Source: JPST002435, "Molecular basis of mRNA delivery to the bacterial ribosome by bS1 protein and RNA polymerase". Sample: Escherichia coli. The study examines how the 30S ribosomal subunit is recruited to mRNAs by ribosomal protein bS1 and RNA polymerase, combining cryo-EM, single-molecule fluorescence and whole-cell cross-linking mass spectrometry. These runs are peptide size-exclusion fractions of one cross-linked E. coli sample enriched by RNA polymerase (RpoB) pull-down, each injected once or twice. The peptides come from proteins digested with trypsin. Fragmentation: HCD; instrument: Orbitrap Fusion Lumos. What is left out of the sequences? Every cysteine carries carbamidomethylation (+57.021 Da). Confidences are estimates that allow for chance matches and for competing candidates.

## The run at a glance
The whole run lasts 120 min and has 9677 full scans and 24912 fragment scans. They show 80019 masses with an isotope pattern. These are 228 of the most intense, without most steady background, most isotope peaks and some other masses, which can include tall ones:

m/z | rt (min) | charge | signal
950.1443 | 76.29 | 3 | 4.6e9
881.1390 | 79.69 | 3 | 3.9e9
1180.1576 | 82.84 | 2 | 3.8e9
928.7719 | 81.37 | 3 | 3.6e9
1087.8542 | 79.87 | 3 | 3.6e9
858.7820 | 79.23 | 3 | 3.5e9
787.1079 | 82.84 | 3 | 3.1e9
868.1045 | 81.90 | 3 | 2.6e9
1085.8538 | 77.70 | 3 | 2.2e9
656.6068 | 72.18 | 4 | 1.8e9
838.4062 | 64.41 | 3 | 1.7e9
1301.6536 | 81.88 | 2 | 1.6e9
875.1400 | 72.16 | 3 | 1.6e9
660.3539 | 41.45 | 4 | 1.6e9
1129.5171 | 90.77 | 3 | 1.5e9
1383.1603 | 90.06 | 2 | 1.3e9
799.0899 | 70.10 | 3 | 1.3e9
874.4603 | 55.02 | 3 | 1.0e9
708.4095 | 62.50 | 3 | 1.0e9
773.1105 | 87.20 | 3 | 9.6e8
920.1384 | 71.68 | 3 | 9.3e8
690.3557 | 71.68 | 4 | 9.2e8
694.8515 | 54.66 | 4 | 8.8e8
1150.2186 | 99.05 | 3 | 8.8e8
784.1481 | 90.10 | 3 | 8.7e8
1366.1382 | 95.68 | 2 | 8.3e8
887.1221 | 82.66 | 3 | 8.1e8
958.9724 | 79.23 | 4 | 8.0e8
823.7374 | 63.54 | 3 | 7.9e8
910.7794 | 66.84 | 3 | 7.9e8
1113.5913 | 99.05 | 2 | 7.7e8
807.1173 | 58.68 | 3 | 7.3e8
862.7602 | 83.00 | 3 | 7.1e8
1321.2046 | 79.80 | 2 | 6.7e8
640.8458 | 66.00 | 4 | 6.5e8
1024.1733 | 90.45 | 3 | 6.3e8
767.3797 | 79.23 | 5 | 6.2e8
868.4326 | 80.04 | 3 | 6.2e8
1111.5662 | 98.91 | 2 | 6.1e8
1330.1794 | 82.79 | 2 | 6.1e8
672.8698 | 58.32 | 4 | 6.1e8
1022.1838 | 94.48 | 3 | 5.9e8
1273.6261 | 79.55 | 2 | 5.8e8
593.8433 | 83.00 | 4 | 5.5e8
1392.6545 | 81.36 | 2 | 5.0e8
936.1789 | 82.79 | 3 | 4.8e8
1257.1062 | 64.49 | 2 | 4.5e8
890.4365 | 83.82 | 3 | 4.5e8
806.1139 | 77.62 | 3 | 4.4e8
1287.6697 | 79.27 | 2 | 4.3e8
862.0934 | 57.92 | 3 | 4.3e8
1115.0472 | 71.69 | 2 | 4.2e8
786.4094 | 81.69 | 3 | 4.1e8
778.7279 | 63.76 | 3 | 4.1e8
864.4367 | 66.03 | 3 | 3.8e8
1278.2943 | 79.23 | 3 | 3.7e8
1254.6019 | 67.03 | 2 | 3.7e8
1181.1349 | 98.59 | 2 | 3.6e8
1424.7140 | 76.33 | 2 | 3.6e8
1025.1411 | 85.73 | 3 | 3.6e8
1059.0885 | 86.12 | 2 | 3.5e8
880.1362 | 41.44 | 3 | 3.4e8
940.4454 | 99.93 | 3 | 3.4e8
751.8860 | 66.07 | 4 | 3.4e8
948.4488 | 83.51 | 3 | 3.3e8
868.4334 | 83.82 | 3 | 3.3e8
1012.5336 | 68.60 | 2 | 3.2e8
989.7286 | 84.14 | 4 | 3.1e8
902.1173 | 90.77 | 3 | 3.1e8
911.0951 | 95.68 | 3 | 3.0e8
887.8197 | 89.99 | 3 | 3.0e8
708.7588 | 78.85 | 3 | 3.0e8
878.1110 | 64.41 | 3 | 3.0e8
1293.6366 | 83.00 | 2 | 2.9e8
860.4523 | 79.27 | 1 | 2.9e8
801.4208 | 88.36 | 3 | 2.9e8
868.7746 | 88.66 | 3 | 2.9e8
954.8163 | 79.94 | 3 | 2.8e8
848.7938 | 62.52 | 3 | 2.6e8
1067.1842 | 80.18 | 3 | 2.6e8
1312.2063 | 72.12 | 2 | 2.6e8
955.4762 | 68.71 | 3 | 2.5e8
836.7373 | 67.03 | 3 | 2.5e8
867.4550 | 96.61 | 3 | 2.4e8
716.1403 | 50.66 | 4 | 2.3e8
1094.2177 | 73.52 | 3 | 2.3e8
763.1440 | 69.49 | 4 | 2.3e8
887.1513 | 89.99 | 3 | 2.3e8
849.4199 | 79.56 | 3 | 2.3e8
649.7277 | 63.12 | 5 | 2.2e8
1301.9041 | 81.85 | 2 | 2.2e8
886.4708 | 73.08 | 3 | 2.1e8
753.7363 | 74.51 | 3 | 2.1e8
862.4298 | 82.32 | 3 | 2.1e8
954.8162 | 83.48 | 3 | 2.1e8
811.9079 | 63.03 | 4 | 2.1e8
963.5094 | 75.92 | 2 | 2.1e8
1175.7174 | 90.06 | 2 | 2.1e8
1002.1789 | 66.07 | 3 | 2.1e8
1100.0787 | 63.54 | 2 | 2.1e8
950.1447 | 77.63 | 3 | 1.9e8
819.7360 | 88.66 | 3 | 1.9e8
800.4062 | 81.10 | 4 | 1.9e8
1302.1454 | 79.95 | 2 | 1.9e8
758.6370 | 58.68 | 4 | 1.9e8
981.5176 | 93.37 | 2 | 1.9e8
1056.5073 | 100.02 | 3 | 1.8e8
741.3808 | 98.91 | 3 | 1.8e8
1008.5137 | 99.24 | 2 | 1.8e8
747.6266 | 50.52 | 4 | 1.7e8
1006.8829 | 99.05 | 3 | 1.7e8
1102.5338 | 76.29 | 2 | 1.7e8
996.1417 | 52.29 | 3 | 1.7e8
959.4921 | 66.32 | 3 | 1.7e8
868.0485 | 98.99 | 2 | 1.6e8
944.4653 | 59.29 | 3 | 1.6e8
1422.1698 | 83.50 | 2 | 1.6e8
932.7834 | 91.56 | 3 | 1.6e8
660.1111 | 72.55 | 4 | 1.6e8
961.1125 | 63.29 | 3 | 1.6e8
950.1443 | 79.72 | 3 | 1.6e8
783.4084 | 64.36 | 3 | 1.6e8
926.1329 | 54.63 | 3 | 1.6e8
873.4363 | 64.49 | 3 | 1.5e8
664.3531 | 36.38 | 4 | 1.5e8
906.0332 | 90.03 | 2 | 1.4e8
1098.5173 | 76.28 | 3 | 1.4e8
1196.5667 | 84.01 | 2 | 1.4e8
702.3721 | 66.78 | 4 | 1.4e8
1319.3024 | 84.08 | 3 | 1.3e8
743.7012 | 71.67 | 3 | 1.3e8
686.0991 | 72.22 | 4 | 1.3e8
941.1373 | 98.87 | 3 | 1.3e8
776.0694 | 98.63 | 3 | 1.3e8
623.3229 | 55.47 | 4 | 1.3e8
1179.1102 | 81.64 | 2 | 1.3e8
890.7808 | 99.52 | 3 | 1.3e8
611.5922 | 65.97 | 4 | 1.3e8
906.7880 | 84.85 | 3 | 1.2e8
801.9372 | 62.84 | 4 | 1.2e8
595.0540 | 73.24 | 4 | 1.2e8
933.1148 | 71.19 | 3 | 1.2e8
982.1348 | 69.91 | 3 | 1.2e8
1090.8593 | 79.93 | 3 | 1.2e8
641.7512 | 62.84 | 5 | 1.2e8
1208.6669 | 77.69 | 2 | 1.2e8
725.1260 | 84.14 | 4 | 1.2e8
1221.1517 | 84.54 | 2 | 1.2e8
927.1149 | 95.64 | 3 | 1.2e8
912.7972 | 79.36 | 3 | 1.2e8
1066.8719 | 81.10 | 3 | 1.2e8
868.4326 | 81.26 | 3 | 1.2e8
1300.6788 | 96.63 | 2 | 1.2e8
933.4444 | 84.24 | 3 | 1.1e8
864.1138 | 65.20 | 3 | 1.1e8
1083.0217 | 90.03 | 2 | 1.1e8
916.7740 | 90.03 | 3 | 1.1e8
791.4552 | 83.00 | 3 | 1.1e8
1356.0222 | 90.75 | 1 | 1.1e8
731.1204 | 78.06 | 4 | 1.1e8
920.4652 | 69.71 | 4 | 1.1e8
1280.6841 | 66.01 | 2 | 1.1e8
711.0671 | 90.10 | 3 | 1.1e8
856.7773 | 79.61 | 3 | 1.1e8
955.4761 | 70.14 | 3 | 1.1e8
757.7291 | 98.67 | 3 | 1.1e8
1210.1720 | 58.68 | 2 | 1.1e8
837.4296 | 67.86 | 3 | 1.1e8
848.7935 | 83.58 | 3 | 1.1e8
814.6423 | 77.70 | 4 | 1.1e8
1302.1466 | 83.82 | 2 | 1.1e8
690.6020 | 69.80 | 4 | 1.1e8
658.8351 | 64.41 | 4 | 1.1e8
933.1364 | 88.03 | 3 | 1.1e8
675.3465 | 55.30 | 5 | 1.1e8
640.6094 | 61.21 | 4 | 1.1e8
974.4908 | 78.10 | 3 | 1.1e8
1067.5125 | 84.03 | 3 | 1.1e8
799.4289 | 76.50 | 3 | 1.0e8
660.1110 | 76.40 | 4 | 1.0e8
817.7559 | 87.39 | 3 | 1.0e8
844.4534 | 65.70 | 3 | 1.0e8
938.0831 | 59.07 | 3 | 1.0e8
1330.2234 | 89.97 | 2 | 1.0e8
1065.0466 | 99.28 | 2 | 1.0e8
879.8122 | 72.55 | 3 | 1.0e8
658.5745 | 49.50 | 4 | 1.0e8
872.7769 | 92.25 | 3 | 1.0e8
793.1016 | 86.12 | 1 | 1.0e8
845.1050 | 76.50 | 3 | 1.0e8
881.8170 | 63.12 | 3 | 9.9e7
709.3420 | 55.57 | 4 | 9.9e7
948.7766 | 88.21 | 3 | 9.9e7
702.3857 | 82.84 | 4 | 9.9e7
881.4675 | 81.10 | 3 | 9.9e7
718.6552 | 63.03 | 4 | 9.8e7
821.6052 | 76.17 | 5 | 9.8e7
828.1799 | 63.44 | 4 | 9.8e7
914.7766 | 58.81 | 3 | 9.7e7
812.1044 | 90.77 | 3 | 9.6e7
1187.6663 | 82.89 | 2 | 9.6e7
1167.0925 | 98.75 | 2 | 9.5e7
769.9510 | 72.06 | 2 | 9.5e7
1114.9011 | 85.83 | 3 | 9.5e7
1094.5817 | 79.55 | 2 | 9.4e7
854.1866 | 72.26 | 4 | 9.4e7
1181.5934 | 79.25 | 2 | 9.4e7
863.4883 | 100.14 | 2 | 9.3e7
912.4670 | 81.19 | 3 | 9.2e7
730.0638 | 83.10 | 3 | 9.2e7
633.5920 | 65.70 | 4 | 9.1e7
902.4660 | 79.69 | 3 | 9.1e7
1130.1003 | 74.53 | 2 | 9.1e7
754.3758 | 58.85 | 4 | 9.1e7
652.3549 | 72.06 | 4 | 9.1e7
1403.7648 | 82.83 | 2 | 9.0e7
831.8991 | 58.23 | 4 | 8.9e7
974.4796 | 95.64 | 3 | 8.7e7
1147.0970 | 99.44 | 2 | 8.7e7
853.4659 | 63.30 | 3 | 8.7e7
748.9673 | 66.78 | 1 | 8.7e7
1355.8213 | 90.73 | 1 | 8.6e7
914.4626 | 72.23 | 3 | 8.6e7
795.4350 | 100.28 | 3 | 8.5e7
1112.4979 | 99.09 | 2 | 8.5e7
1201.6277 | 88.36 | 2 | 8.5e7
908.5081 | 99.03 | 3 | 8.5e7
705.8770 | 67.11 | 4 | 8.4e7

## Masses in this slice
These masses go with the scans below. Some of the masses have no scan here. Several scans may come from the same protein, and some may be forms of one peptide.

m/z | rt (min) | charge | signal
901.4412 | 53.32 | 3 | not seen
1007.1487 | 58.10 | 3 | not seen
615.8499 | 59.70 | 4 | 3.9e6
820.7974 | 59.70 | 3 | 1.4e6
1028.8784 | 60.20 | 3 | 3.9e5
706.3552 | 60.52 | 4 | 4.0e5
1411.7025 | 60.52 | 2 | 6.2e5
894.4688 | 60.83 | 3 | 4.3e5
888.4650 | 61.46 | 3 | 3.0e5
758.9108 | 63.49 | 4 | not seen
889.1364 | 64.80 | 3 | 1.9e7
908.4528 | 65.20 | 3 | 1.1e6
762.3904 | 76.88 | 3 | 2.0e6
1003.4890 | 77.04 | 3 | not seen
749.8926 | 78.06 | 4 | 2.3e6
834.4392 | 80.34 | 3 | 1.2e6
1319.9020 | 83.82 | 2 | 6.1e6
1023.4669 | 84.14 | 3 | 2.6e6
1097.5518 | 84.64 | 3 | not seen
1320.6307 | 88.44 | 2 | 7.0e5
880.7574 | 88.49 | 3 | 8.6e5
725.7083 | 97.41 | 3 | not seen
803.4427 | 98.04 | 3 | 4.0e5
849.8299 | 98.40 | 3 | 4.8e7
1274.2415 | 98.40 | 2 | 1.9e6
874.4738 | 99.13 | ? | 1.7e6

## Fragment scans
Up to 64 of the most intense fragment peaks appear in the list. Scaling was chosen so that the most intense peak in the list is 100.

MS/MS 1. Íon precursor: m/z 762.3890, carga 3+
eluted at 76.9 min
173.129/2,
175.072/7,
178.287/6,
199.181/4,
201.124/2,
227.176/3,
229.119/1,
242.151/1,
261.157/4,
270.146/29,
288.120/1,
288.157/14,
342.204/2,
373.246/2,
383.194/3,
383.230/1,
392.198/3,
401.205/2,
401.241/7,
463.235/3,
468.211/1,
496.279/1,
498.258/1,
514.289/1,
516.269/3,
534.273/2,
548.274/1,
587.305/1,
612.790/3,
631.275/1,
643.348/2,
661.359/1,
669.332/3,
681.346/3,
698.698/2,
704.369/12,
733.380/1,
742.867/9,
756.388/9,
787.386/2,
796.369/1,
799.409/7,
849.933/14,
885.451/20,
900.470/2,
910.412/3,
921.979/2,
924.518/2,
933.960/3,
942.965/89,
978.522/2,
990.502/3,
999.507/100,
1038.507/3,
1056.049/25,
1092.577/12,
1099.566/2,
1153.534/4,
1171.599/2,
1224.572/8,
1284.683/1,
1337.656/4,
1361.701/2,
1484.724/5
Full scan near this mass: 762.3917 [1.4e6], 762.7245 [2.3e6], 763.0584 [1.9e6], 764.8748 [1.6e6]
Leading candidate: SSILDATIFLADKNDFAAMNK
How sure: high
Next best: none
Source protein: RutC family protein YoaB (yoaB, P0AEB7)
Peak assignments: 173.129 [SI-CO internal], 175.072 [b2], 199.181 [IL-CO internal], 201.124 [SI internal], 227.176 [IL internal], 229.119 [LD internal], 261.157 [y2], 270.146 [b3-H2O], 288.120 [DAT internal], 288.157 [b3], 342.204 [ILD internal], 373.246 [a4], 383.230 [b4-H2O], 392.198 [y3], 401.205 [LDAT internal], 401.241 [b4], 463.235 [y4], 498.258 [b5-H2O], 516.269 [b5], 534.273 [y5], 587.305 [b6], 612.790 [y11^2+], 669.332 [y12^2+], 681.346 [y6], 704.369 [y19^3+], 733.380 [y20^3+], 742.867 [y13^2+], 756.388 [prec-H2O^3+], 796.369 [y7], 799.409 [y14^2+], 849.933 [y15^2+], 885.451 [y16^2+], 910.412 [y8], 933.960 [y17-H2O^2+], 942.965 [y17^2+], 990.502 [y18-H2O^2+], 999.507 [y18^2+], 1038.507 [y9], 1056.049 [y19^2+], 1099.566 [y20^2+], 1153.534 [y10], 1224.572 [y11], 1337.656 [y12], 1484.724 [y13]

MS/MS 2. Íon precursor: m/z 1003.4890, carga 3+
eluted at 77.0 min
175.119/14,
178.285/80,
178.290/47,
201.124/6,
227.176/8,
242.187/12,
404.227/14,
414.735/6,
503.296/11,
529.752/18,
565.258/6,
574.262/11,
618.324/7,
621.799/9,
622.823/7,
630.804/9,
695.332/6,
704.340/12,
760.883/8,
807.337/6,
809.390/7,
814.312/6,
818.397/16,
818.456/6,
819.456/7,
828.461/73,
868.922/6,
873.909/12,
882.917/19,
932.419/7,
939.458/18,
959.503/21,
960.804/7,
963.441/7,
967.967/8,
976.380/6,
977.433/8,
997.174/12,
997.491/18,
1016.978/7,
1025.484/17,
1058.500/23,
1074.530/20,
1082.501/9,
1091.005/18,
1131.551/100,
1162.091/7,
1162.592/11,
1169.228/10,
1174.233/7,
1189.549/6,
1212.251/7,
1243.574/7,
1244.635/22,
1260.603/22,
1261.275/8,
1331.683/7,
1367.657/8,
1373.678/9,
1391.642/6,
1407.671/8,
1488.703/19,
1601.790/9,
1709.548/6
Leading candidate: QGRFEQADGGTLFLDEIGDMPLDVQTR
How sure: high
Next best: none
Source protein: DNA-binding transcriptional regulator NtrC (glnG, P0AFB9)
Peak assignments: 175.119 [y1], 404.227 [y3], 414.735 [y7^2+], 503.296 [y4], 565.258 [b11-H2O^2+], 574.262 [b11^2+], 618.324 [y5], 621.799 [b12-H2O^2+], 622.823 [y11^2+], 630.804 [b12^2+], 695.332 [b13-H2O^2+], 704.340 [b13^2+], 760.883 [b14^2+], 809.390 [b15-H2O^2+], 818.397 [b15^2+], 828.461 [y7], 873.909 [b16-H2O^2+], 882.917 [b16^2+], 932.419 [b8], 939.458 [b17^2+], 959.503 [y8], 960.804 [y26^3+], 967.967 [b18^2+], 997.491 [prec-H2O^3+], 1016.978 [b19-NH3^2+], 1025.484 [b19^2+], 1074.530 [y9], 1082.501 [b20-NH3^2+], 1091.005 [b20^2+], 1131.551 [y10], 1243.574 [b12-NH3], 1244.635 [y11], 1260.603 [b12], 1373.678 [y12], 1407.671 [b13], 1488.703 [y13], 1601.790 [y14]

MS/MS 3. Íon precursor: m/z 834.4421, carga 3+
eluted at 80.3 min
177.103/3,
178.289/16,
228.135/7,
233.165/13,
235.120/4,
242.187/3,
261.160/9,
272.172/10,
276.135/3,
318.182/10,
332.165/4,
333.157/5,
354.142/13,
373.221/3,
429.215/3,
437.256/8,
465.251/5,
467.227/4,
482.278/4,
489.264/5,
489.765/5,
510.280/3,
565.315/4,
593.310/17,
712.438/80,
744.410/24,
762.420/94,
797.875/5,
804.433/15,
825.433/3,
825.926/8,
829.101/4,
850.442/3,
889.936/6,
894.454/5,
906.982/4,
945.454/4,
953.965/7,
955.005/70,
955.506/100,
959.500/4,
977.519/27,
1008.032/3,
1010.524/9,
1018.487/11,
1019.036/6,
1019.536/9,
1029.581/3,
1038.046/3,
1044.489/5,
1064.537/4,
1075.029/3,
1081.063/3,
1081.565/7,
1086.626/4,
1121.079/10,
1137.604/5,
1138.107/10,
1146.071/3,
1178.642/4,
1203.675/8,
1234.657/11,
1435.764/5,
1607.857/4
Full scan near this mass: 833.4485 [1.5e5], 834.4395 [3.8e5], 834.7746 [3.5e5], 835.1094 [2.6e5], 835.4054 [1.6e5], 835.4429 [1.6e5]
Leading candidate: FLGFQPGFPYLGSLPEQLHTPR
How sure: fairly high
Next best: none
Source protein: 5-oxoprolinase subunit B (pxpB, P0AAV5)
Peak assignments: 233.165 [a2], 261.160 [b2], 272.172 [y2], 318.182 [b3], 333.157 [GFQ internal], 373.221 [y3], 437.256 [a4], 465.251 [b4], 489.264 [y8^2+], 489.765 [y8^2+ 13C], 510.280 [y4], 565.315 [a5], 593.310 [b5], 804.433 [y14^2+], 894.454 [b8], 955.005 [y17^2+], 955.506 [y17^2+ 13C], 959.500 [y8-H2O], 977.519 [y8], 1010.524 [y18-NH3^2+], 1019.036 [y18^2+], 1019.536 [y18^2+ 13C], 1121.079 [y20^2+], 1234.657 [y11], 1607.857 [y14]

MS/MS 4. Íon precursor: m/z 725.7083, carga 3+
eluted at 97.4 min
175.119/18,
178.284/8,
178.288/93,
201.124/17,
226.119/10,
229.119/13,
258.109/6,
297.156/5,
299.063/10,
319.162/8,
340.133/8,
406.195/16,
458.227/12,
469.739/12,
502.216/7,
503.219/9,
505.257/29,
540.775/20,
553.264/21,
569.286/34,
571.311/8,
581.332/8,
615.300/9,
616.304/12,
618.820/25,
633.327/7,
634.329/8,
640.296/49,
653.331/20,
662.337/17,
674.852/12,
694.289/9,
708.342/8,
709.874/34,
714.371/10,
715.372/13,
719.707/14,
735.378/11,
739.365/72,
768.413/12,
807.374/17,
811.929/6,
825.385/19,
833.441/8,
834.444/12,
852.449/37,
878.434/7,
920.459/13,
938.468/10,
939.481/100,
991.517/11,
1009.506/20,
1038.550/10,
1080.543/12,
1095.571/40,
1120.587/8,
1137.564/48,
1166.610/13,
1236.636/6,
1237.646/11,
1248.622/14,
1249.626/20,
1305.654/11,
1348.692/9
Leading candidate: EPMPQELIAAGVSLVSFSGDK
How sure: high
Next best: none
Source protein: L-seryl-tRNA(Sec) selenium transferase (selA, P0A822)
Peak assignments: 201.124 [SL internal], 226.119 [PQ internal], 258.109 [QE internal], 319.162 [y3], 340.133 [b3-H2O], 406.195 [y4], 553.264 [y5], 581.332 [PQELI internal], 640.296 [y6], 694.289 [b6-H2O], 719.707 [prec-H2O^3+], 739.365 [y7], 807.374 [b7-H2O], 825.385 [b7], 834.444 [y8-H2O], 852.449 [y8], 920.459 [b8-H2O], 938.468 [b8], 939.481 [y9], 1009.506 [b9], 1038.550 [y10], 1080.543 [b10], 1095.571 [y11], 1137.564 [b11], 1166.610 [y12], 1236.636 [b12], 1237.646 [y13], 1305.654 [b13-H2O]

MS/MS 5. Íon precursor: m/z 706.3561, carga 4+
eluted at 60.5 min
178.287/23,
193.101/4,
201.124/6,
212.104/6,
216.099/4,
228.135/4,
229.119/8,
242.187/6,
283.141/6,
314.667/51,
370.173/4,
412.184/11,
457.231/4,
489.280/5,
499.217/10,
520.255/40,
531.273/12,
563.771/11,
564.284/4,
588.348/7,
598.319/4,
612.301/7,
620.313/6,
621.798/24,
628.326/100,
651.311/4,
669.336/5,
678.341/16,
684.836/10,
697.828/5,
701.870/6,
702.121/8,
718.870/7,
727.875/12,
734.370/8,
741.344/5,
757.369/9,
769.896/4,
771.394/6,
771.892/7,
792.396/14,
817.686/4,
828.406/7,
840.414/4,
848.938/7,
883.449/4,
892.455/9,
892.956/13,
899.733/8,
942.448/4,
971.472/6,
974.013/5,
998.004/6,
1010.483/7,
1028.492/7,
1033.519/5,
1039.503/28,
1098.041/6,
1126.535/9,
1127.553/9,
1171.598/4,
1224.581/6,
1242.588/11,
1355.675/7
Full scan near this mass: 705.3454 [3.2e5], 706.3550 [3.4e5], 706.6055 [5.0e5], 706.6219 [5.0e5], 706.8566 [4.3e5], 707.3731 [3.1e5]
Leading candidate: EALEKAEEAGVDLVEISPNAEPPVCR
How sure: high
Next best: none
Source protein: Translation initiation factor IF-3 (infC, P0A709)
Peak assignments: 201.124 [IS internal], 212.104 [PN internal], 228.135 [AGV internal], 229.119 [DL internal], 283.141 [PNA internal], 314.667 [y5^2+], 370.173 [SPNA internal], 412.184 [PNAE internal], 457.231 [DLVE internal], 520.255 [y9^2+], 531.273 [y4], 563.771 [y10^2+], 564.284 [b11^2+], 620.313 [y11^2+], 621.798 [b12^2+], 628.326 [y5], 669.336 [b13-H2O^2+], 678.341 [b13^2+], 684.836 [y12^2+], 718.870 [b14-H2O^2+], 727.875 [b14^2+], 734.370 [y13^2+], 757.369 [y6], 771.394 [b7], 792.396 [b15^2+], 828.406 [y7], 848.938 [b16^2+], 883.449 [b17-H2O^2+], 892.455 [b17^2+], 892.956 [b17^2+ 13C], 942.448 [y8], 971.472 [b9], 998.004 [b19^2+], 1010.483 [b10-H2O], 1028.492 [b10], 1033.519 [b20^2+], 1039.503 [y9], 1098.041 [b21^2+], 1126.535 [y10], 1127.553 [b11], 1224.581 [b12-H2O], 1242.588 [b12], 1355.675 [b13]

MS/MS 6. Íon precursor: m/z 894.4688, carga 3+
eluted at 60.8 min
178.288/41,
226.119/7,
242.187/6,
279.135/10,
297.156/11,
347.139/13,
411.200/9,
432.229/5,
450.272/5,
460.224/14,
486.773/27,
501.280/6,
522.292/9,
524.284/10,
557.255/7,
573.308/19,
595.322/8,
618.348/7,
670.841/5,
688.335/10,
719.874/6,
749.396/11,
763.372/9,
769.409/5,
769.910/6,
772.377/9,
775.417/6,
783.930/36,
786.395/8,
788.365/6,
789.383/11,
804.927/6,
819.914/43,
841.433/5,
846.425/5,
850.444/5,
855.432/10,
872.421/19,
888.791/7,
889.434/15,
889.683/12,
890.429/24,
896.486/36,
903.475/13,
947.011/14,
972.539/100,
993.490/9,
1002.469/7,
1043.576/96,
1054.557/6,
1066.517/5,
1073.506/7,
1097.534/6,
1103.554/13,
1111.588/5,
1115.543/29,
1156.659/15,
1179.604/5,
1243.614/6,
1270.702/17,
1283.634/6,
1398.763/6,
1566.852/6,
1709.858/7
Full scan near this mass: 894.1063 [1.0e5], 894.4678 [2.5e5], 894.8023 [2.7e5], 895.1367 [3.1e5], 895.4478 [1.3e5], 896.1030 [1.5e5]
Leading candidate: M[Oxidation]AQILDTTPQPAQNIAPSAVIDATAK
How sure: high
Next best: none
Source protein: UDP-3-O-(3-hydroxymyristoyl)glucosamine N-acyltransferase (lpxD, P65323)
Peak assignments: 226.119 [PQ internal], 297.156 [QPA internal], 347.139 [b3], 411.200 [PAQN internal], 432.229 [a4], 460.224 [b4], 486.773 [y10^2+], 522.292 [y11^2+], 524.284 [PAQNI internal], 573.308 [b5], 595.322 [PAQNIA internal], 618.348 [y6], 688.335 [b6], 775.417 [y16-NH3^2+], 783.930 [y16^2+], 789.383 [b7], 872.421 [b8-H2O], 888.791 [prec-NH3^3+], 890.429 [b8], 896.486 [y18^2+], 947.011 [y19^2+], 972.539 [y10], 1043.576 [y11], 1097.534 [b10-H2O], 1111.588 [y22^2+], 1115.543 [b10], 1156.659 [y12], 1270.702 [y13], 1283.634 [b12], 1398.763 [y14], 1566.852 [y16], 1709.858 [b16]

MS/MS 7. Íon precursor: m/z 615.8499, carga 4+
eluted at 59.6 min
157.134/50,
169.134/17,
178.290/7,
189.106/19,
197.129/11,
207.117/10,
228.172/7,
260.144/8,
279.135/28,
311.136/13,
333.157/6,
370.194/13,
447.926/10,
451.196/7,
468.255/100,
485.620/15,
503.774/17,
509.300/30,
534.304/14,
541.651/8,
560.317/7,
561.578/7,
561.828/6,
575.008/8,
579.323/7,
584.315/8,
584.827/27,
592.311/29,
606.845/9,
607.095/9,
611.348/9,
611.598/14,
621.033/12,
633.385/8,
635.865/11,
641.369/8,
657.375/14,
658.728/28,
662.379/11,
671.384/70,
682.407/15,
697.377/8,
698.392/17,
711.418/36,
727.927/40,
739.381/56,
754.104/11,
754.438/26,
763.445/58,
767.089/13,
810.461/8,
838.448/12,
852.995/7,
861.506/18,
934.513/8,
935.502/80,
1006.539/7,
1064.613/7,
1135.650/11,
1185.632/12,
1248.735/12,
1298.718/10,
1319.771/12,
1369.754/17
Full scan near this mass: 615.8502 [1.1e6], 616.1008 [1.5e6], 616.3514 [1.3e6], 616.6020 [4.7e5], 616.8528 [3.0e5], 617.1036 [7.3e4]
Leading candidate: EAQSALRPVINLTGTVLHTNLGR
How sure: high
Next best: none
Source protein: L-seryl-tRNA(Sec) selenium transferase (selA, P0A822)
Peak assignments: 169.134 [PV-CO internal], 197.129 [PV internal], 311.136 [b3-H2O], 370.194 [b7-NH3^2+], 468.255 [b9-NH3^2+], 534.304 [y10^2+], 560.317 [y5], 584.827 [y11^2+], 611.348 [prec-H2O^4+], 611.598 [prec-NH3^4+], 621.033 [y17^3+], 641.369 [y12^2+], 658.728 [y18^3+], 682.407 [y19^3+], 697.377 [y6], 698.392 [y13^2+], 711.418 [y20^3+], 739.381 [b7-NH3], 754.104 [y21^3+], 754.438 [y21^3+ 13C], 810.461 [y7], 852.995 [y16^2+], 934.513 [b9-H2O], 935.502 [b9-NH3]

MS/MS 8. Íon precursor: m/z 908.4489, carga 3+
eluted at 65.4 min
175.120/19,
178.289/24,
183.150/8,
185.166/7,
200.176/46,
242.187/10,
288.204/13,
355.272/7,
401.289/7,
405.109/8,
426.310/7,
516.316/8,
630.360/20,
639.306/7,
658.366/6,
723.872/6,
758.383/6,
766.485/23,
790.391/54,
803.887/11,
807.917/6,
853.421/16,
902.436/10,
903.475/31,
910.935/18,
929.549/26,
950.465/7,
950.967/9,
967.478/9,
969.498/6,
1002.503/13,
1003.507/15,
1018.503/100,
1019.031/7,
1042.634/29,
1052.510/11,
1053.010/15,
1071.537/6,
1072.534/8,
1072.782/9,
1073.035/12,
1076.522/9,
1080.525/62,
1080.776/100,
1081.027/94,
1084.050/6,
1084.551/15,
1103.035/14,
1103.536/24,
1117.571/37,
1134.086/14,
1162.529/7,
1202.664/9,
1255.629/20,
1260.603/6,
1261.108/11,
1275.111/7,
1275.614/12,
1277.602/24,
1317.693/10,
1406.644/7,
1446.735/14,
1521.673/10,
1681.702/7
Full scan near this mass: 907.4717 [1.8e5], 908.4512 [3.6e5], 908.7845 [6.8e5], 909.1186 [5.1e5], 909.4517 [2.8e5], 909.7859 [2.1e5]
Leading candidate: KLIAGPSVYICDECVDLCNDIIR
How sure: high
Next best: none
Source protein: ATP-dependent Clp protease ATP-binding subunit ClpX (clpX, P0A6H3)
Peak assignments: 175.120 [y1], 242.187 [b2], 288.204 [y2], 355.272 [b3], 401.289 [y3], 405.109 [CDE internal], 426.310 [b4], 516.316 [y4], 630.360 [y5], 639.306 [y10^2+], 723.872 [b13^2+], 766.485 [b8], 790.391 [y6], 803.887 [b14^2+], 853.421 [b15^2+], 903.475 [y7], 910.935 [b16^2+], 929.549 [b9], 967.478 [b17^2+], 1018.503 [y8], 1042.634 [b10], 1117.571 [y9], 1202.664 [b11], 1275.111 [b22^2+], 1275.614 [b22^2+ 13C], 1277.602 [y10], 1317.693 [b12], 1406.644 [y11], 1446.735 [b13], 1521.673 [y12], 1681.702 [y13]

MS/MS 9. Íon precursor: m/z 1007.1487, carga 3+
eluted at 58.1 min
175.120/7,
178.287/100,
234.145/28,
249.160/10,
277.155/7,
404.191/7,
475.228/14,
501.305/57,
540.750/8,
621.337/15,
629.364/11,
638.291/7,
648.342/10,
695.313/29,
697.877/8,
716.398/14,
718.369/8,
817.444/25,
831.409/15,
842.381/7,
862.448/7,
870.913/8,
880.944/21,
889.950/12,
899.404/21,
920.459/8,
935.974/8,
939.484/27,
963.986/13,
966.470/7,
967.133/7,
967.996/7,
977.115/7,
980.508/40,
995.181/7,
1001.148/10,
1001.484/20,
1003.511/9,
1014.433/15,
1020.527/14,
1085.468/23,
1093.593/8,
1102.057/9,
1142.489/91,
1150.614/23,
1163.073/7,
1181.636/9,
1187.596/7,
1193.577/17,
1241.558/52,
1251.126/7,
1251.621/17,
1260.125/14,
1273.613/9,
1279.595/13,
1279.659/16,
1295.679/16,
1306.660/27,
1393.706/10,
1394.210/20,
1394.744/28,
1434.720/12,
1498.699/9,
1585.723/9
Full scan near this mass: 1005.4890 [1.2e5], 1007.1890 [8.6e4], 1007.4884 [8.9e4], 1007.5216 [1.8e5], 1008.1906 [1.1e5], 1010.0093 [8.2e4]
Leading candidate: HEIQIGQNCLIQSGTVVGADGFGYANDR
How sure: high
Next best: none
Source protein: UDP-3-O-(3-hydroxymyristoyl)glucosamine N-acyltransferase (lpxD, P65323)
Peak assignments: 175.120 [y1], 404.191 [y3], 475.228 [y4], 540.750 [b9^2+], 621.337 [b5], 638.291 [y5], 695.313 [y6], 831.409 [b15-H2O^2+], 842.381 [y7], 880.944 [b16-H2O^2+], 889.950 [b16^2+], 899.404 [y8], 920.459 [b8], 939.484 [b17^2+], 967.996 [b18^2+], 1001.148 [prec-H2O^3+], 1001.484 [prec-NH3^3+], 1003.511 [b19^2+], 1014.433 [y9], 1085.468 [y10], 1142.489 [y11], 1163.073 [b22^2+], 1193.577 [b10], 1241.558 [y12], 1306.660 [b11], 1434.720 [b12], 1498.699 [y15], 1585.723 [y16]

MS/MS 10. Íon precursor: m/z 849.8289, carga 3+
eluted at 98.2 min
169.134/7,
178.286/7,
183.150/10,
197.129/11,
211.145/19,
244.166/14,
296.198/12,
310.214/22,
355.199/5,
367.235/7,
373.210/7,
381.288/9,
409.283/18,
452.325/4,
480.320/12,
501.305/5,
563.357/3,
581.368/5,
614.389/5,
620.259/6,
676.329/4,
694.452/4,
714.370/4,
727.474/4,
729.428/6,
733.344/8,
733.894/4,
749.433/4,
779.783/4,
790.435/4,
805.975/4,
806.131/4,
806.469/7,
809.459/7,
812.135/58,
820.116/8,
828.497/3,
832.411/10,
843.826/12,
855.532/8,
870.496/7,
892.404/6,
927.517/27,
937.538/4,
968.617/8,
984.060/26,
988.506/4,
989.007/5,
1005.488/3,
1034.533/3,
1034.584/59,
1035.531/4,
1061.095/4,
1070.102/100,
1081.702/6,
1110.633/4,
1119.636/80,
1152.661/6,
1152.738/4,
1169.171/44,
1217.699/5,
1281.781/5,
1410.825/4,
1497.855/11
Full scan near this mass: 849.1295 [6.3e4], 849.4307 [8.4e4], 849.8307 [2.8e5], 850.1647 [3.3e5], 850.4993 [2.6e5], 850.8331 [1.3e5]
Leading candidate: LPVVATLNELSEEALIQILKEPK
How sure: high
Next best: none
Source protein: ATP-dependent Clp protease ATP-binding subunit ClpX (clpX, P0A6H3)
Peak assignments: 169.134 [PV-CO internal], 183.150 [a2], 197.129 [PV internal], 211.145 [b2], 244.166 [y2], 296.198 [PVV internal], 310.214 [b3], 355.199 [y3-H2O], 367.235 [PVVA internal], 373.210 [y3], 381.288 [a4], 409.283 [b4], 452.325 [a5], 480.320 [b5], 501.305 [y4], 563.357 [b6-H2O], 581.368 [b6], 614.389 [y5], 694.452 [b7], 727.474 [y6], 749.433 [y13^2+], 779.783 [y21^3+], 805.975 [y14^2+], 812.135 [y22^3+], 843.826 [prec-H2O^3+], 855.532 [y7], 870.496 [y15^2+], 927.517 [y16^2+], 937.538 [b9], 968.617 [y8], 984.060 [y17^2+], 1034.584 [y18^2+], 1061.095 [y19-H2O^2+], 1070.102 [y19^2+], 1081.702 [y9], 1110.633 [y20-H2O^2+], 1119.636 [y20^2+], 1152.661 [b21^2+], 1152.738 [y10], 1169.171 [y21^2+], 1217.699 [y22^2+], 1281.781 [y11], 1410.825 [y12], 1497.855 [y13]

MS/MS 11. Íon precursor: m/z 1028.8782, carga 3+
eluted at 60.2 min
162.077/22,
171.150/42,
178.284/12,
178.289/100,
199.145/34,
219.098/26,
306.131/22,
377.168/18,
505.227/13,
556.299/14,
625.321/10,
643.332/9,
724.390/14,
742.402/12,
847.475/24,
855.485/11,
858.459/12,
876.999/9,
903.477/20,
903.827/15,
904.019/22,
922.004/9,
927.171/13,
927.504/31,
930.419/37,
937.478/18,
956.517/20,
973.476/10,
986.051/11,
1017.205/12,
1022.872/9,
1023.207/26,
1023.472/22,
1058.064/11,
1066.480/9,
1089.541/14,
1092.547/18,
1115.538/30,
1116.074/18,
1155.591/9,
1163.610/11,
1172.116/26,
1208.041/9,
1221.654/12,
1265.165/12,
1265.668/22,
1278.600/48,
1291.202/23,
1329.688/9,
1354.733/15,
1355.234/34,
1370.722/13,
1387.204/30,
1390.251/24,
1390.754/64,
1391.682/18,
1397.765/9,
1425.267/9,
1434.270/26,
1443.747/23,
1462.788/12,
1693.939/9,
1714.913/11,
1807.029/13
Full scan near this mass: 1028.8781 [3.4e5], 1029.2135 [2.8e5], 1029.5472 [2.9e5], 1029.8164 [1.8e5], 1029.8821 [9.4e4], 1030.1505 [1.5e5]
Leading candidate: VVIDESVIDGQSKPLLIYGKPEAQQASGE[Methyl]
How sure: fairly high
Next best: none
Source protein: ATP-dependent Clp protease ATP-binding subunit ClpX (clpX, P0A6H3)
Peak assignments: 162.077 [y1], 171.150 [a2], 199.145 [b2], 219.098 [y2], 306.131 [y3], 377.168 [y4], 505.227 [y5], 556.299 [b5], 625.321 [b6-H2O], 643.332 [b6], 724.390 [b7-H2O], 742.402 [b7], 847.475 [b16^2+], 855.485 [b8], 904.019 [b17^2+], 922.004 [y17^2+], 930.419 [y9], 956.517 [y18-H2O^2+], 1022.872 [prec-H2O^3+], 1023.207 [prec-NH3^3+], 1058.064 [y20^2+], 1115.538 [y11], 1155.591 [b11], 1163.610 [y22-NH3^2+], 1172.116 [y22^2+], 1221.654 [y23^2+], 1265.165 [y24^2+], 1265.668 [y24^2+ 13C], 1278.600 [y12], 1329.688 [y25^2+], 1354.733 [b25^2+], 1355.234 [b25^2+ 13C], 1370.722 [b13], 1387.204 [y26^2+], 1390.251 [b26^2+], 1390.754 [b26^2+ 13C], 1391.682 [y13], 1425.267 [b27-NH3^2+], 1443.747 [y27^2+], 1693.939 [b16], 1714.913 [y16], 1807.029 [b17]

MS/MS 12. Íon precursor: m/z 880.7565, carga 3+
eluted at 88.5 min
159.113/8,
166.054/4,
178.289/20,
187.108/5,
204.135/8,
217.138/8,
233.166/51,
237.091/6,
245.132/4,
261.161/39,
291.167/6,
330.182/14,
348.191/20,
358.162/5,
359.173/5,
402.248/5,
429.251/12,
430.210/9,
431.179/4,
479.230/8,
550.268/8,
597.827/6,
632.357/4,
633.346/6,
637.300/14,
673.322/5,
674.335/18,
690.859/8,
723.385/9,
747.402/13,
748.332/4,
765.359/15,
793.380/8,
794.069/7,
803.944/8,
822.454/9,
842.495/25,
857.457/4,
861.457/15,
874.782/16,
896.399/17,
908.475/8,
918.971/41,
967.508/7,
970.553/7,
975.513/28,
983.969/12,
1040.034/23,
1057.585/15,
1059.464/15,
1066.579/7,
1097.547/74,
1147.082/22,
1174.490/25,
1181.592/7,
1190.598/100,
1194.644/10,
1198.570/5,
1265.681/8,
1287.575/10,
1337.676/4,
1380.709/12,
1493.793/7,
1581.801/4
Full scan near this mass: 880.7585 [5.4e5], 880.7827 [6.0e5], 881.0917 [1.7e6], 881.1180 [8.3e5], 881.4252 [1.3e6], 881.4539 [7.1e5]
Leading candidate: MIPFNAPPVVGTELDYMQSAMGSGK
How sure: high
Next best: none
Source protein: dTDP-4-amino-4,6-dideoxygalactose transaminase (wecE, P27833)
Peak assignments: 187.108 [y2-NH3], 204.135 [y2], 217.138 [a2], 245.132 [b2], 291.167 [y3], 330.182 [y4-H2O], 348.191 [y4], 358.162 [ELD internal], 359.173 [PFN internal], 430.210 [PFNA internal], 479.230 [y5], 550.268 [y6], 637.300 [y7], 674.335 [b6], 748.332 [y8-NH3], 765.359 [y8], 896.399 [y9], 967.508 [b9], 983.969 [y19^2+], 1059.464 [y10], 1066.579 [b10], 1174.490 [y11], 1198.570 [y23^2+], 1287.575 [y12], 1581.801 [b15]
Probably co-isolated: FLSVDEIDDIIDAHSQPIMVLNR, charge 3, m/z 880.79; its peaks: 261.161 [b2], 402.248 [y3], 632.357 [y5], 842.495 [y7], 970.553 [y8], 1057.585 [y9], 1194.644 [y10], 1265.681 [y11], 1380.709 [y12], 1493.793 [y13]

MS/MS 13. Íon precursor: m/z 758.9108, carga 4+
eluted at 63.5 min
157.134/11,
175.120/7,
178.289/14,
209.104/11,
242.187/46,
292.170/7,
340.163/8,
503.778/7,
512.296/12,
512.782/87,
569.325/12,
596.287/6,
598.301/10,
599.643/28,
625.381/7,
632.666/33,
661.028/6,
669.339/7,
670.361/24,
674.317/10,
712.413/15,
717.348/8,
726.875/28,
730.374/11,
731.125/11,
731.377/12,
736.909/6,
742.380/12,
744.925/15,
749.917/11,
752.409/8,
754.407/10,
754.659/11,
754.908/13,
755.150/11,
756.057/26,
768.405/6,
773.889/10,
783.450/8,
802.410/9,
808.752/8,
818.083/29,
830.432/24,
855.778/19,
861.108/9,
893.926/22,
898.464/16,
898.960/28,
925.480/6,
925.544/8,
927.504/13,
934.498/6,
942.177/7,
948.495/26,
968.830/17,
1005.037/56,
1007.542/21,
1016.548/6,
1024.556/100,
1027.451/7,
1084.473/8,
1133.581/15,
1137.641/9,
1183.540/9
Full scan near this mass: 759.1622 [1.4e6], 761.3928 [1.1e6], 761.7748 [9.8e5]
Leading candidate: HAEFLAQDDGVIHLLHVLPGSASLSLHR
How sure: high
Next best: none
Source protein: Universal stress protein G (uspG, Q8XBT3)
Peak assignments: 175.120 [y1], 209.104 [b2], 503.778 [y10-H2O^2+], 512.296 [y4], 512.782 [y10^2+], 569.325 [y11^2+], 598.301 [b5], 599.643 [b16^3+], 625.381 [y5], 632.666 [b17^3+], 669.339 [b6], 670.361 [b18^3+], 712.413 [y6], 717.348 [b13^2+], 754.407 [prec-H2O^4+], 754.659 [prec-NH3^4+], 754.908 [prec-NH3^4+ 13C], 773.889 [b14^2+], 783.450 [y7], 830.432 [b15^2+], 898.960 [b16^2+], 925.544 [y17^2+], 927.504 [y9], 942.177 [y26^3+], 948.495 [b17^2+], 1005.037 [b18^2+], 1024.556 [y10], 1027.451 [b9], 1084.473 [b10], 1137.641 [y11], 1183.540 [b11]

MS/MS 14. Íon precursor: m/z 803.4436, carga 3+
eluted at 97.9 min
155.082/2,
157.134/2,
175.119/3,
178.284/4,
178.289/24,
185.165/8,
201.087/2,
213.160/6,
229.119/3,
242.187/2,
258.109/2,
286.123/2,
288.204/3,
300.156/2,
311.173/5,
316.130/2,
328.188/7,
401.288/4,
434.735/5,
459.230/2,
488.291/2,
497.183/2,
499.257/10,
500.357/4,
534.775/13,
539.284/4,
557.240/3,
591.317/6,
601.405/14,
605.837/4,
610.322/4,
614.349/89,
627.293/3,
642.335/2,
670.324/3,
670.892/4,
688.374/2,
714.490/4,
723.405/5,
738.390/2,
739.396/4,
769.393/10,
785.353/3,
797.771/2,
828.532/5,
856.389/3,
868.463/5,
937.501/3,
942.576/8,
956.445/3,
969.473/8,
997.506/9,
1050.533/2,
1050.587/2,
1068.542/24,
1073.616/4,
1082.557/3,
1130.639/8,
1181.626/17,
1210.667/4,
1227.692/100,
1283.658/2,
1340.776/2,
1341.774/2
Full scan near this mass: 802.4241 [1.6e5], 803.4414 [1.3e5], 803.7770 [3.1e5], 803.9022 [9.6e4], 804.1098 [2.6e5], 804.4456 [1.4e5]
Leading candidate: LVDMPNVVEAIPGMNNITVILR
How sure: high
Next best: none
Source protein: 5-oxoprolinase subunit B (pxpB, P0AAV5)
Peak assignments: 155.082 [PG internal], 175.119 [y1], 185.165 [a2], 201.087 [EA internal], 213.160 [b2], 229.119 [VE internal], 286.123 [PGM internal], 288.204 [y2], 300.156 [VEA internal], 311.173 [PNV internal], 328.188 [b3], 401.288 [y3], 459.230 [b4], 500.357 [y4], 539.284 [PNVVE internal], 601.405 [y5], 605.837 [y11-NH3^2+], 610.322 [PNVVEA internal], 614.349 [y11^2+], 627.293 [PGMNNI internal], 670.324 [b6], 670.892 [y12^2+], 714.490 [y6], 769.393 [b7], 797.771 [prec-NH3^3+], 828.532 [y7], 868.463 [b8], 942.576 [y8], 997.506 [b9], 1050.533 [b10-H2O], 1068.542 [b10], 1073.616 [y9], 1130.639 [y10], 1181.626 [b11], 1210.667 [y11-NH3], 1227.692 [y11], 1340.776 [y12], 1341.774 [y12 13C]

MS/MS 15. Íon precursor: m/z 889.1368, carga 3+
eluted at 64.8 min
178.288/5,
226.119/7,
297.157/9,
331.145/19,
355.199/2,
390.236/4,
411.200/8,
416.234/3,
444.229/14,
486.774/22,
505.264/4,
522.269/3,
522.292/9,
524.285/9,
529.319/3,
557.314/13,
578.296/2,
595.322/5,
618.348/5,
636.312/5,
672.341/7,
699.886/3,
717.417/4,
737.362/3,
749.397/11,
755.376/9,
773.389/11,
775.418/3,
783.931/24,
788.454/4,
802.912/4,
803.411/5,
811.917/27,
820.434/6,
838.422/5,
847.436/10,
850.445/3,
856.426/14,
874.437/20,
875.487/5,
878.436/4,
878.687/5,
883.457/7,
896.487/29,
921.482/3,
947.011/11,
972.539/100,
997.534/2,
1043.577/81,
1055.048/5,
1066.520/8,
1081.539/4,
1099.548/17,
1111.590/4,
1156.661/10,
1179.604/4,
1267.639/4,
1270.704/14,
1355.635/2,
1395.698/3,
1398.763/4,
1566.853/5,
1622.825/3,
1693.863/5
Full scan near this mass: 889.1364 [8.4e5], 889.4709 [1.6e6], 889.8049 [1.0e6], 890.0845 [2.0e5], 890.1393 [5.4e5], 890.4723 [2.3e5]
Compared with scan 6, the neutral mass is about 16.00 Da lighter. Recurring here: scan 6's y12, y13, y14, y16, y16^2+, y18^2+, y19^2+ and y22^2+. Moved by the same mass: that scan's b3 to 331.145, b4 to 444.229, b5 to 557.314, b6 to 672.341, b7 to 773.389.
Leading candidate: MAQILDTTPQPAQNIAPSAVIDATAK
How sure: high
Next best: none
Source protein: UDP-3-O-(3-hydroxymyristoyl)glucosamine N-acyltransferase (lpxD, P65323)
Peak assignments: 226.119 [PQ internal], 297.157 [QPA internal], 331.145 [b3], 355.199 [PSAV internal], 390.236 [y4], 411.200 [PAQN internal], 416.234 [a4], 444.229 [b4], 486.774 [y10^2+], 505.264 [y5], 522.269 [PQPAQ internal], 522.292 [y11^2+], 524.285 [PAQNI internal], 529.319 [a5], 557.314 [b5], 595.322 [PAQNIA internal], 618.348 [y6], 636.312 [PQPAQN internal], 672.341 [b6], 699.886 [y14^2+], 717.417 [y7], 755.376 [b7-H2O], 773.389 [b7], 775.418 [y16-NH3^2+], 783.931 [y16^2+], 788.454 [y8], 856.426 [b8-H2O], 874.437 [b8], 875.487 [y9], 883.457 [prec-NH3^3+], 896.487 [y18^2+], 947.011 [y19^2+], 972.539 [y10], 997.534 [y20^2+], 1043.577 [y11], 1055.048 [y21^2+], 1081.539 [b10-H2O], 1099.548 [b10], 1111.590 [y22^2+], 1156.661 [y12], 1267.639 [b12], 1270.704 [y13], 1395.698 [b13], 1398.763 [y14], 1566.853 [y16], 1622.825 [b15], 1693.863 [b16]

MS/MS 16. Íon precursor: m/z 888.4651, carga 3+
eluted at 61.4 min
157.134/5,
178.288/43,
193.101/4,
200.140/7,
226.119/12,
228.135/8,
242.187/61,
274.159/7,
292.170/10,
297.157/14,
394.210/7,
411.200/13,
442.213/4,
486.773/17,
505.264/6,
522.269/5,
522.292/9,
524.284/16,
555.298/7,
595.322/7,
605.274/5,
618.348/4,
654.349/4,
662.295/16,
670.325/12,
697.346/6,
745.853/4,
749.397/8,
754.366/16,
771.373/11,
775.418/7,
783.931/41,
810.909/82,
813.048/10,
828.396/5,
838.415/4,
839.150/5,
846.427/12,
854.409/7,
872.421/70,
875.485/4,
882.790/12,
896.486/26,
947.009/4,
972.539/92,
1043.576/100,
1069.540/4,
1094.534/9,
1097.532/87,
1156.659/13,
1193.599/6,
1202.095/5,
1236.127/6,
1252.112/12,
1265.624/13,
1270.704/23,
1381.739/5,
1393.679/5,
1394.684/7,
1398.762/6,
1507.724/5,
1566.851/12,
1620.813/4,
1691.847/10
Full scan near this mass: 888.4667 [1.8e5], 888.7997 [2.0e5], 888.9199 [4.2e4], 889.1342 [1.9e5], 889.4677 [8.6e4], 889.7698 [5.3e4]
Leading candidate: M[Oxidation]AQILD[Dehydrated]TTPQPAQNIAPSAVIDATAK
How sure: very low
Next best: M[Oxidation]AQILDT[Dehydrated]TPQPAQNIAPSAVIDATAK, very low
Same sequence; the site is what is uncertain.
Source protein: UDP-3-O-(3-hydroxymyristoyl)glucosamine N-acyltransferase (lpxD, P65323), if the peptide is right
Peak assignments, taking the likeliest candidate: 200.140 [y2-H2O], 226.119 [PQ internal], 228.135 [NI internal], 297.157 [QPA internal], 394.210 [PQPA internal], 411.200 [PAQN internal], 442.213 [b4-H2O], 486.773 [y10^2+], 505.264 [y5], 522.269 [PQPAQ internal], 522.292 [y11^2+], 524.284 [PAQNI internal], 555.298 [b5-H2O], 595.322 [PAQNIA internal], 618.348 [y6], 670.325 [b6], 771.373 [b7], 775.418 [y16-NH3^2+], 783.931 [y16^2+], 854.409 [b8-H2O], 872.421 [b8], 875.485 [y9], 882.790 [prec-NH3^3+], 896.486 [y18^2+], 947.009 [y19^2+], 972.539 [y10], 1043.576 [y11], 1069.540 [a10], 1097.532 [b10], 1156.659 [y12], 1265.624 [b12], 1270.704 [y13], 1381.739 [y14-NH3], 1393.679 [b13], 1394.684 [b13 13C], 1398.762 [y14], 1507.724 [b14], 1566.851 [y16], 1620.813 [b15], 1691.847 [b16]

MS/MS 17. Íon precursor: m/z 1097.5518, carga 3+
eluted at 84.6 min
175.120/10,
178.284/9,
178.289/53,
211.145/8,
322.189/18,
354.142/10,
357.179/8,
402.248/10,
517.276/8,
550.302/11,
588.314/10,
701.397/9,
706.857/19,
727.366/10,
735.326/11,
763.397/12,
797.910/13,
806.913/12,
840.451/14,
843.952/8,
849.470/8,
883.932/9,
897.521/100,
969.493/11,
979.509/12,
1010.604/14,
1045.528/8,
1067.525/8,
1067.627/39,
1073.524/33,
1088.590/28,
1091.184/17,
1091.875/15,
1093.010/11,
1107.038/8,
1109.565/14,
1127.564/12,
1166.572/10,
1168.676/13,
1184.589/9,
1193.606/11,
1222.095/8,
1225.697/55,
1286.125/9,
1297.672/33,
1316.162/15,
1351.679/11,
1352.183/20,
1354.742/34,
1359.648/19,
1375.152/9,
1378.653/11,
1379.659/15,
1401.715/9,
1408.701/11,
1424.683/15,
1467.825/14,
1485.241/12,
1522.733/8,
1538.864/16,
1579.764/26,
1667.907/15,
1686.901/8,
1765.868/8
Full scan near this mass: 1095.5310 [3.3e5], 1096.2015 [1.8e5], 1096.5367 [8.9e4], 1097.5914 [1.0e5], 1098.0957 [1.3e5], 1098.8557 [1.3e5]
Leading candidate: YRHDYPQLPIELSVGNSQDVMQAVLDFR
How sure: high
Next best: none
Source protein: Uncharacterized HTH-type transcriptional regulator YeiE (yeiE, P0ACR6)
Peak assignments: 175.120 [y1], 322.189 [y2], 550.302 [y4], 706.857 [b11^2+], 735.326 [b5], 763.397 [b12^2+], 797.910 [b13-H2O^2+], 806.913 [b13^2+], 979.509 [y8], 1045.528 [a8], 1073.524 [b8], 1091.875 [prec-NH3^3+], 1107.038 [b19^2+], 1109.565 [y20^2+], 1193.606 [y10], 1222.095 [b21^2+], 1286.125 [b22^2+], 1351.679 [y24-NH3^2+], 1352.183 [y24-NH3^2+ 13C], 1408.701 [y12], 1485.241 [b26^2+], 1522.733 [y13], 1579.764 [y14], 1765.868 [y16]

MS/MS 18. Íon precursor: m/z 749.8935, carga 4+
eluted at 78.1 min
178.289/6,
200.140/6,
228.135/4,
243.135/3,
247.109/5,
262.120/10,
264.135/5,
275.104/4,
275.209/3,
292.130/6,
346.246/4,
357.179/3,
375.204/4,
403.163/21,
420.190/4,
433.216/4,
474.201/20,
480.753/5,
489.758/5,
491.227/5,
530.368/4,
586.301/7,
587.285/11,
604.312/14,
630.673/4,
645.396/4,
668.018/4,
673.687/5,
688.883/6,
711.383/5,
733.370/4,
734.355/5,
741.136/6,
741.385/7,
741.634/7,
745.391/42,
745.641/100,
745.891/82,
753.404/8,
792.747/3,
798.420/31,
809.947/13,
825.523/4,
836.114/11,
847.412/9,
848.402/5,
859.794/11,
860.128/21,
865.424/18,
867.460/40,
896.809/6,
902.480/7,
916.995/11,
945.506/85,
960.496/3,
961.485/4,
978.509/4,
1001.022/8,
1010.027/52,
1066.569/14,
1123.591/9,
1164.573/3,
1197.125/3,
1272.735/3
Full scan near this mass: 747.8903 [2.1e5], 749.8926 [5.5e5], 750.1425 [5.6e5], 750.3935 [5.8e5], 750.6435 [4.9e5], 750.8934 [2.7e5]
Leading candidate: QYQALFNLEGVDLEFRDEALDAIAKK
How sure: high
Next best: none
Source protein: ATP-dependent Clp protease ATP-binding subunit ClpX (clpX, P0A6H3)
Peak assignments: 200.140 [AK internal], 228.135 [NL internal], 243.135 [LE internal], 262.120 [FN internal], 264.135 [a2], 275.104 [b2-NH3], 275.209 [y2], 292.130 [b2], 346.246 [y3], 357.179 [NLE internal], 375.204 [LFN internal], 403.163 [b3-NH3], 420.190 [b3], 474.201 [b4-NH3], 491.227 [b4], 530.368 [y5], 586.301 [b5-H2O], 587.285 [b5-NH3], 604.312 [b5], 630.673 [y17^3+], 645.396 [y6], 673.687 [y18^3+], 688.883 [y12^2+], 711.383 [y19^3+], 733.370 [b6-H2O], 734.355 [b6-NH3], 745.391 [prec-H2O^4+], 745.641 [prec-NH3^4+], 745.891 [prec-NH3^4+ 13C], 753.404 [y13^2+], 798.420 [y21^3+], 809.947 [y14^2+], 836.114 [y22^3+], 847.412 [b7-H2O], 848.402 [b7-NH3], 859.794 [y23^3+], 860.128 [y23^3+ 13C], 865.424 [b7], 867.460 [y15^2+], 902.480 [y24^3+], 916.995 [y16^2+], 945.506 [y17^2+], 960.496 [b8-H2O], 961.485 [b8-NH3], 978.509 [b8], 1001.022 [y18-H2O^2+], 1010.027 [y18^2+], 1066.569 [y19^2+], 1123.591 [y20^2+], 1164.573 [b10], 1197.125 [y21^2+]

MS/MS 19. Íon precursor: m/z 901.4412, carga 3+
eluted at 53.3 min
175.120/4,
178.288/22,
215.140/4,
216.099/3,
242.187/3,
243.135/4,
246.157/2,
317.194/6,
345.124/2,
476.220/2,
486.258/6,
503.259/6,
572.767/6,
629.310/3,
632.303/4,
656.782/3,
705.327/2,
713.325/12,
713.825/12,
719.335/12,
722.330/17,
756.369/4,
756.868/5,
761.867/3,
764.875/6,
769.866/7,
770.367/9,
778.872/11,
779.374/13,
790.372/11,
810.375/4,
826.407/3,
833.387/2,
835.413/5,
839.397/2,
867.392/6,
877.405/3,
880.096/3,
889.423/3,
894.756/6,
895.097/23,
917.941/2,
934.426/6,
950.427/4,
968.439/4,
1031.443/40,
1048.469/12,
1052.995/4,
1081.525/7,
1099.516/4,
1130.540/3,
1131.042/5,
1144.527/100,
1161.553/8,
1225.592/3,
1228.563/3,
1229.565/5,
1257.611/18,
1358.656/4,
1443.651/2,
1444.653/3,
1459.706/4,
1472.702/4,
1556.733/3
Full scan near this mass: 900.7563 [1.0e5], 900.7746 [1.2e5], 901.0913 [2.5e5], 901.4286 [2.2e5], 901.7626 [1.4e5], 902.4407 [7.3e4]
Leading candidate: QALQGVTFHMQPGEMAFLTGHSGAGK selected as M+2
How sure: low
Next best: QALQGVTFHMQ[Deamidated]PGEMAFLTGHSGAGK selected as M+1, very low; QALQ[Deamidated]GVTFHMQPGEMAFLTGHSGAGK selected as M+1, very low
The extra dalton could be deamidation or an isotope peak.
Source protein: Cell division ATP-binding protein FtsE (ftsE, P0A9R9), if the peptide is right
Peak assignments, taking the likeliest candidate: 894.756 [prec-H2O^3+], 895.097 [prec-NH3^3+], 1130.540 [y22^2+], 1131.042 [y22^2+ 13C], 1459.706 [y15]

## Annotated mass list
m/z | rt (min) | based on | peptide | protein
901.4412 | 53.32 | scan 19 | QALQGVTFHMQPGEMAFLTGHSGAGK selected as M+2 (only a guess) | ftsE, if the peptide is right
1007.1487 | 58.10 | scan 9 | HEIQIGQNCLIQSGTVVGADGFGYANDR | lpxD
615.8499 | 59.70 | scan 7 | EAQSALRPVINLTGTVLHTNLGR | selA
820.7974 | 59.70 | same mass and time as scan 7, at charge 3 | EAQSALRPVINLTGTVLHTNLGR | selA
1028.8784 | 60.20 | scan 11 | VVIDESVIDGQSKPLLIYGKPEAQQASGE[Methyl] | clpX
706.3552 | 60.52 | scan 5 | EALEKAEEAGVDLVEISPNAEPPVCR | infC
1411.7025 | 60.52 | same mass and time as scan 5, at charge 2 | EALEKAEEAGVDLVEISPNAEPPVCR | infC
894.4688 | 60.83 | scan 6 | M[Oxidation]AQILDTTPQPAQNIAPSAVIDATAK | lpxD
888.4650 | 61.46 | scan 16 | M[Oxidation]AQILD[Dehydrated]TTPQPAQNIAPSAVIDATAK (only a guess) | lpxD, if the peptide is right
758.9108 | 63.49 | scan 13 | HAEFLAQDDGVIHLLHVLPGSASLSLHR | uspG
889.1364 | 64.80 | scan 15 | MAQILDTTPQPAQNIAPSAVIDATAK | lpxD
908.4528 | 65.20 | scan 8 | KLIAGPSVYICDECVDLCNDIIR | clpX
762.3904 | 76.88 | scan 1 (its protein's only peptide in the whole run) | SSILDATIFLADKNDFAAMNK | yoaB (rests on one peptide)
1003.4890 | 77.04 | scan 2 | QGRFEQADGGTLFLDEIGDMPLDVQTR | glnG
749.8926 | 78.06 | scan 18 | QYQALFNLEGVDLEFRDEALDAIAKK | clpX
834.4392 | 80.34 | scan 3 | FLGFQPGFPYLGSLPEQLHTPR | pxpB
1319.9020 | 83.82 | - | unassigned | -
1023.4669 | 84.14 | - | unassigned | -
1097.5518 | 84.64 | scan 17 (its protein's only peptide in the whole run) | YRHDYPQLPIELSVGNSQDVMQAVLDFR | yeiE (rests on one peptide)
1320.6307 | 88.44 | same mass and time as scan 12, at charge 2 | MIPFNAPPVVGTELDYMQSAMGSGK | wecE
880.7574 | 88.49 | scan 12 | MIPFNAPPVVGTELDYMQSAMGSGK | wecE
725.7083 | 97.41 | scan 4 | EPMPQELIAAGVSLVSFSGDK | selA
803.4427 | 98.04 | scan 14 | LVDMPNVVEAIPGMNNITVILR | pxpB
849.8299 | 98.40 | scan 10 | LPVVATLNELSEEALIQILKEPK | clpX
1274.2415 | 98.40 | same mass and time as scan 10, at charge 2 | LPVVATLNELSEEALIQILKEPK | clpX
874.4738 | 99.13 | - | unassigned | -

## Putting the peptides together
- Scans 3 and 14: 2 peptides of 5-oxoprolinase subunit B (pxpB, P0AAV5). These scans cover residues 37-58 and 129-150 of its 218 residues.
- Scans 4 and 7: 2 peptides of L-seryl-tRNA(Sec) selenium transferase (selA, P0A822). These scans cover residues 75-97 and 275-295 of its 463 residues.
- Scans 6, 9 and 15: 2 peptides of UDP-3-O-(3-hydroxymyristoyl)glucosamine N-acyltransferase (lpxD, P65323). These scans cover residues 86-111 and 162-189 of its 341 residues. Scan 16 may belong here too.
- Scans 8, 10, 11 and 18: 4 peptides of ATP-dependent Clp protease ATP-binding subunit ClpX (clpX, P0A6H3). These scans cover residues 27-49, 308-330, 336-361 and 396-424 of its 424 residues.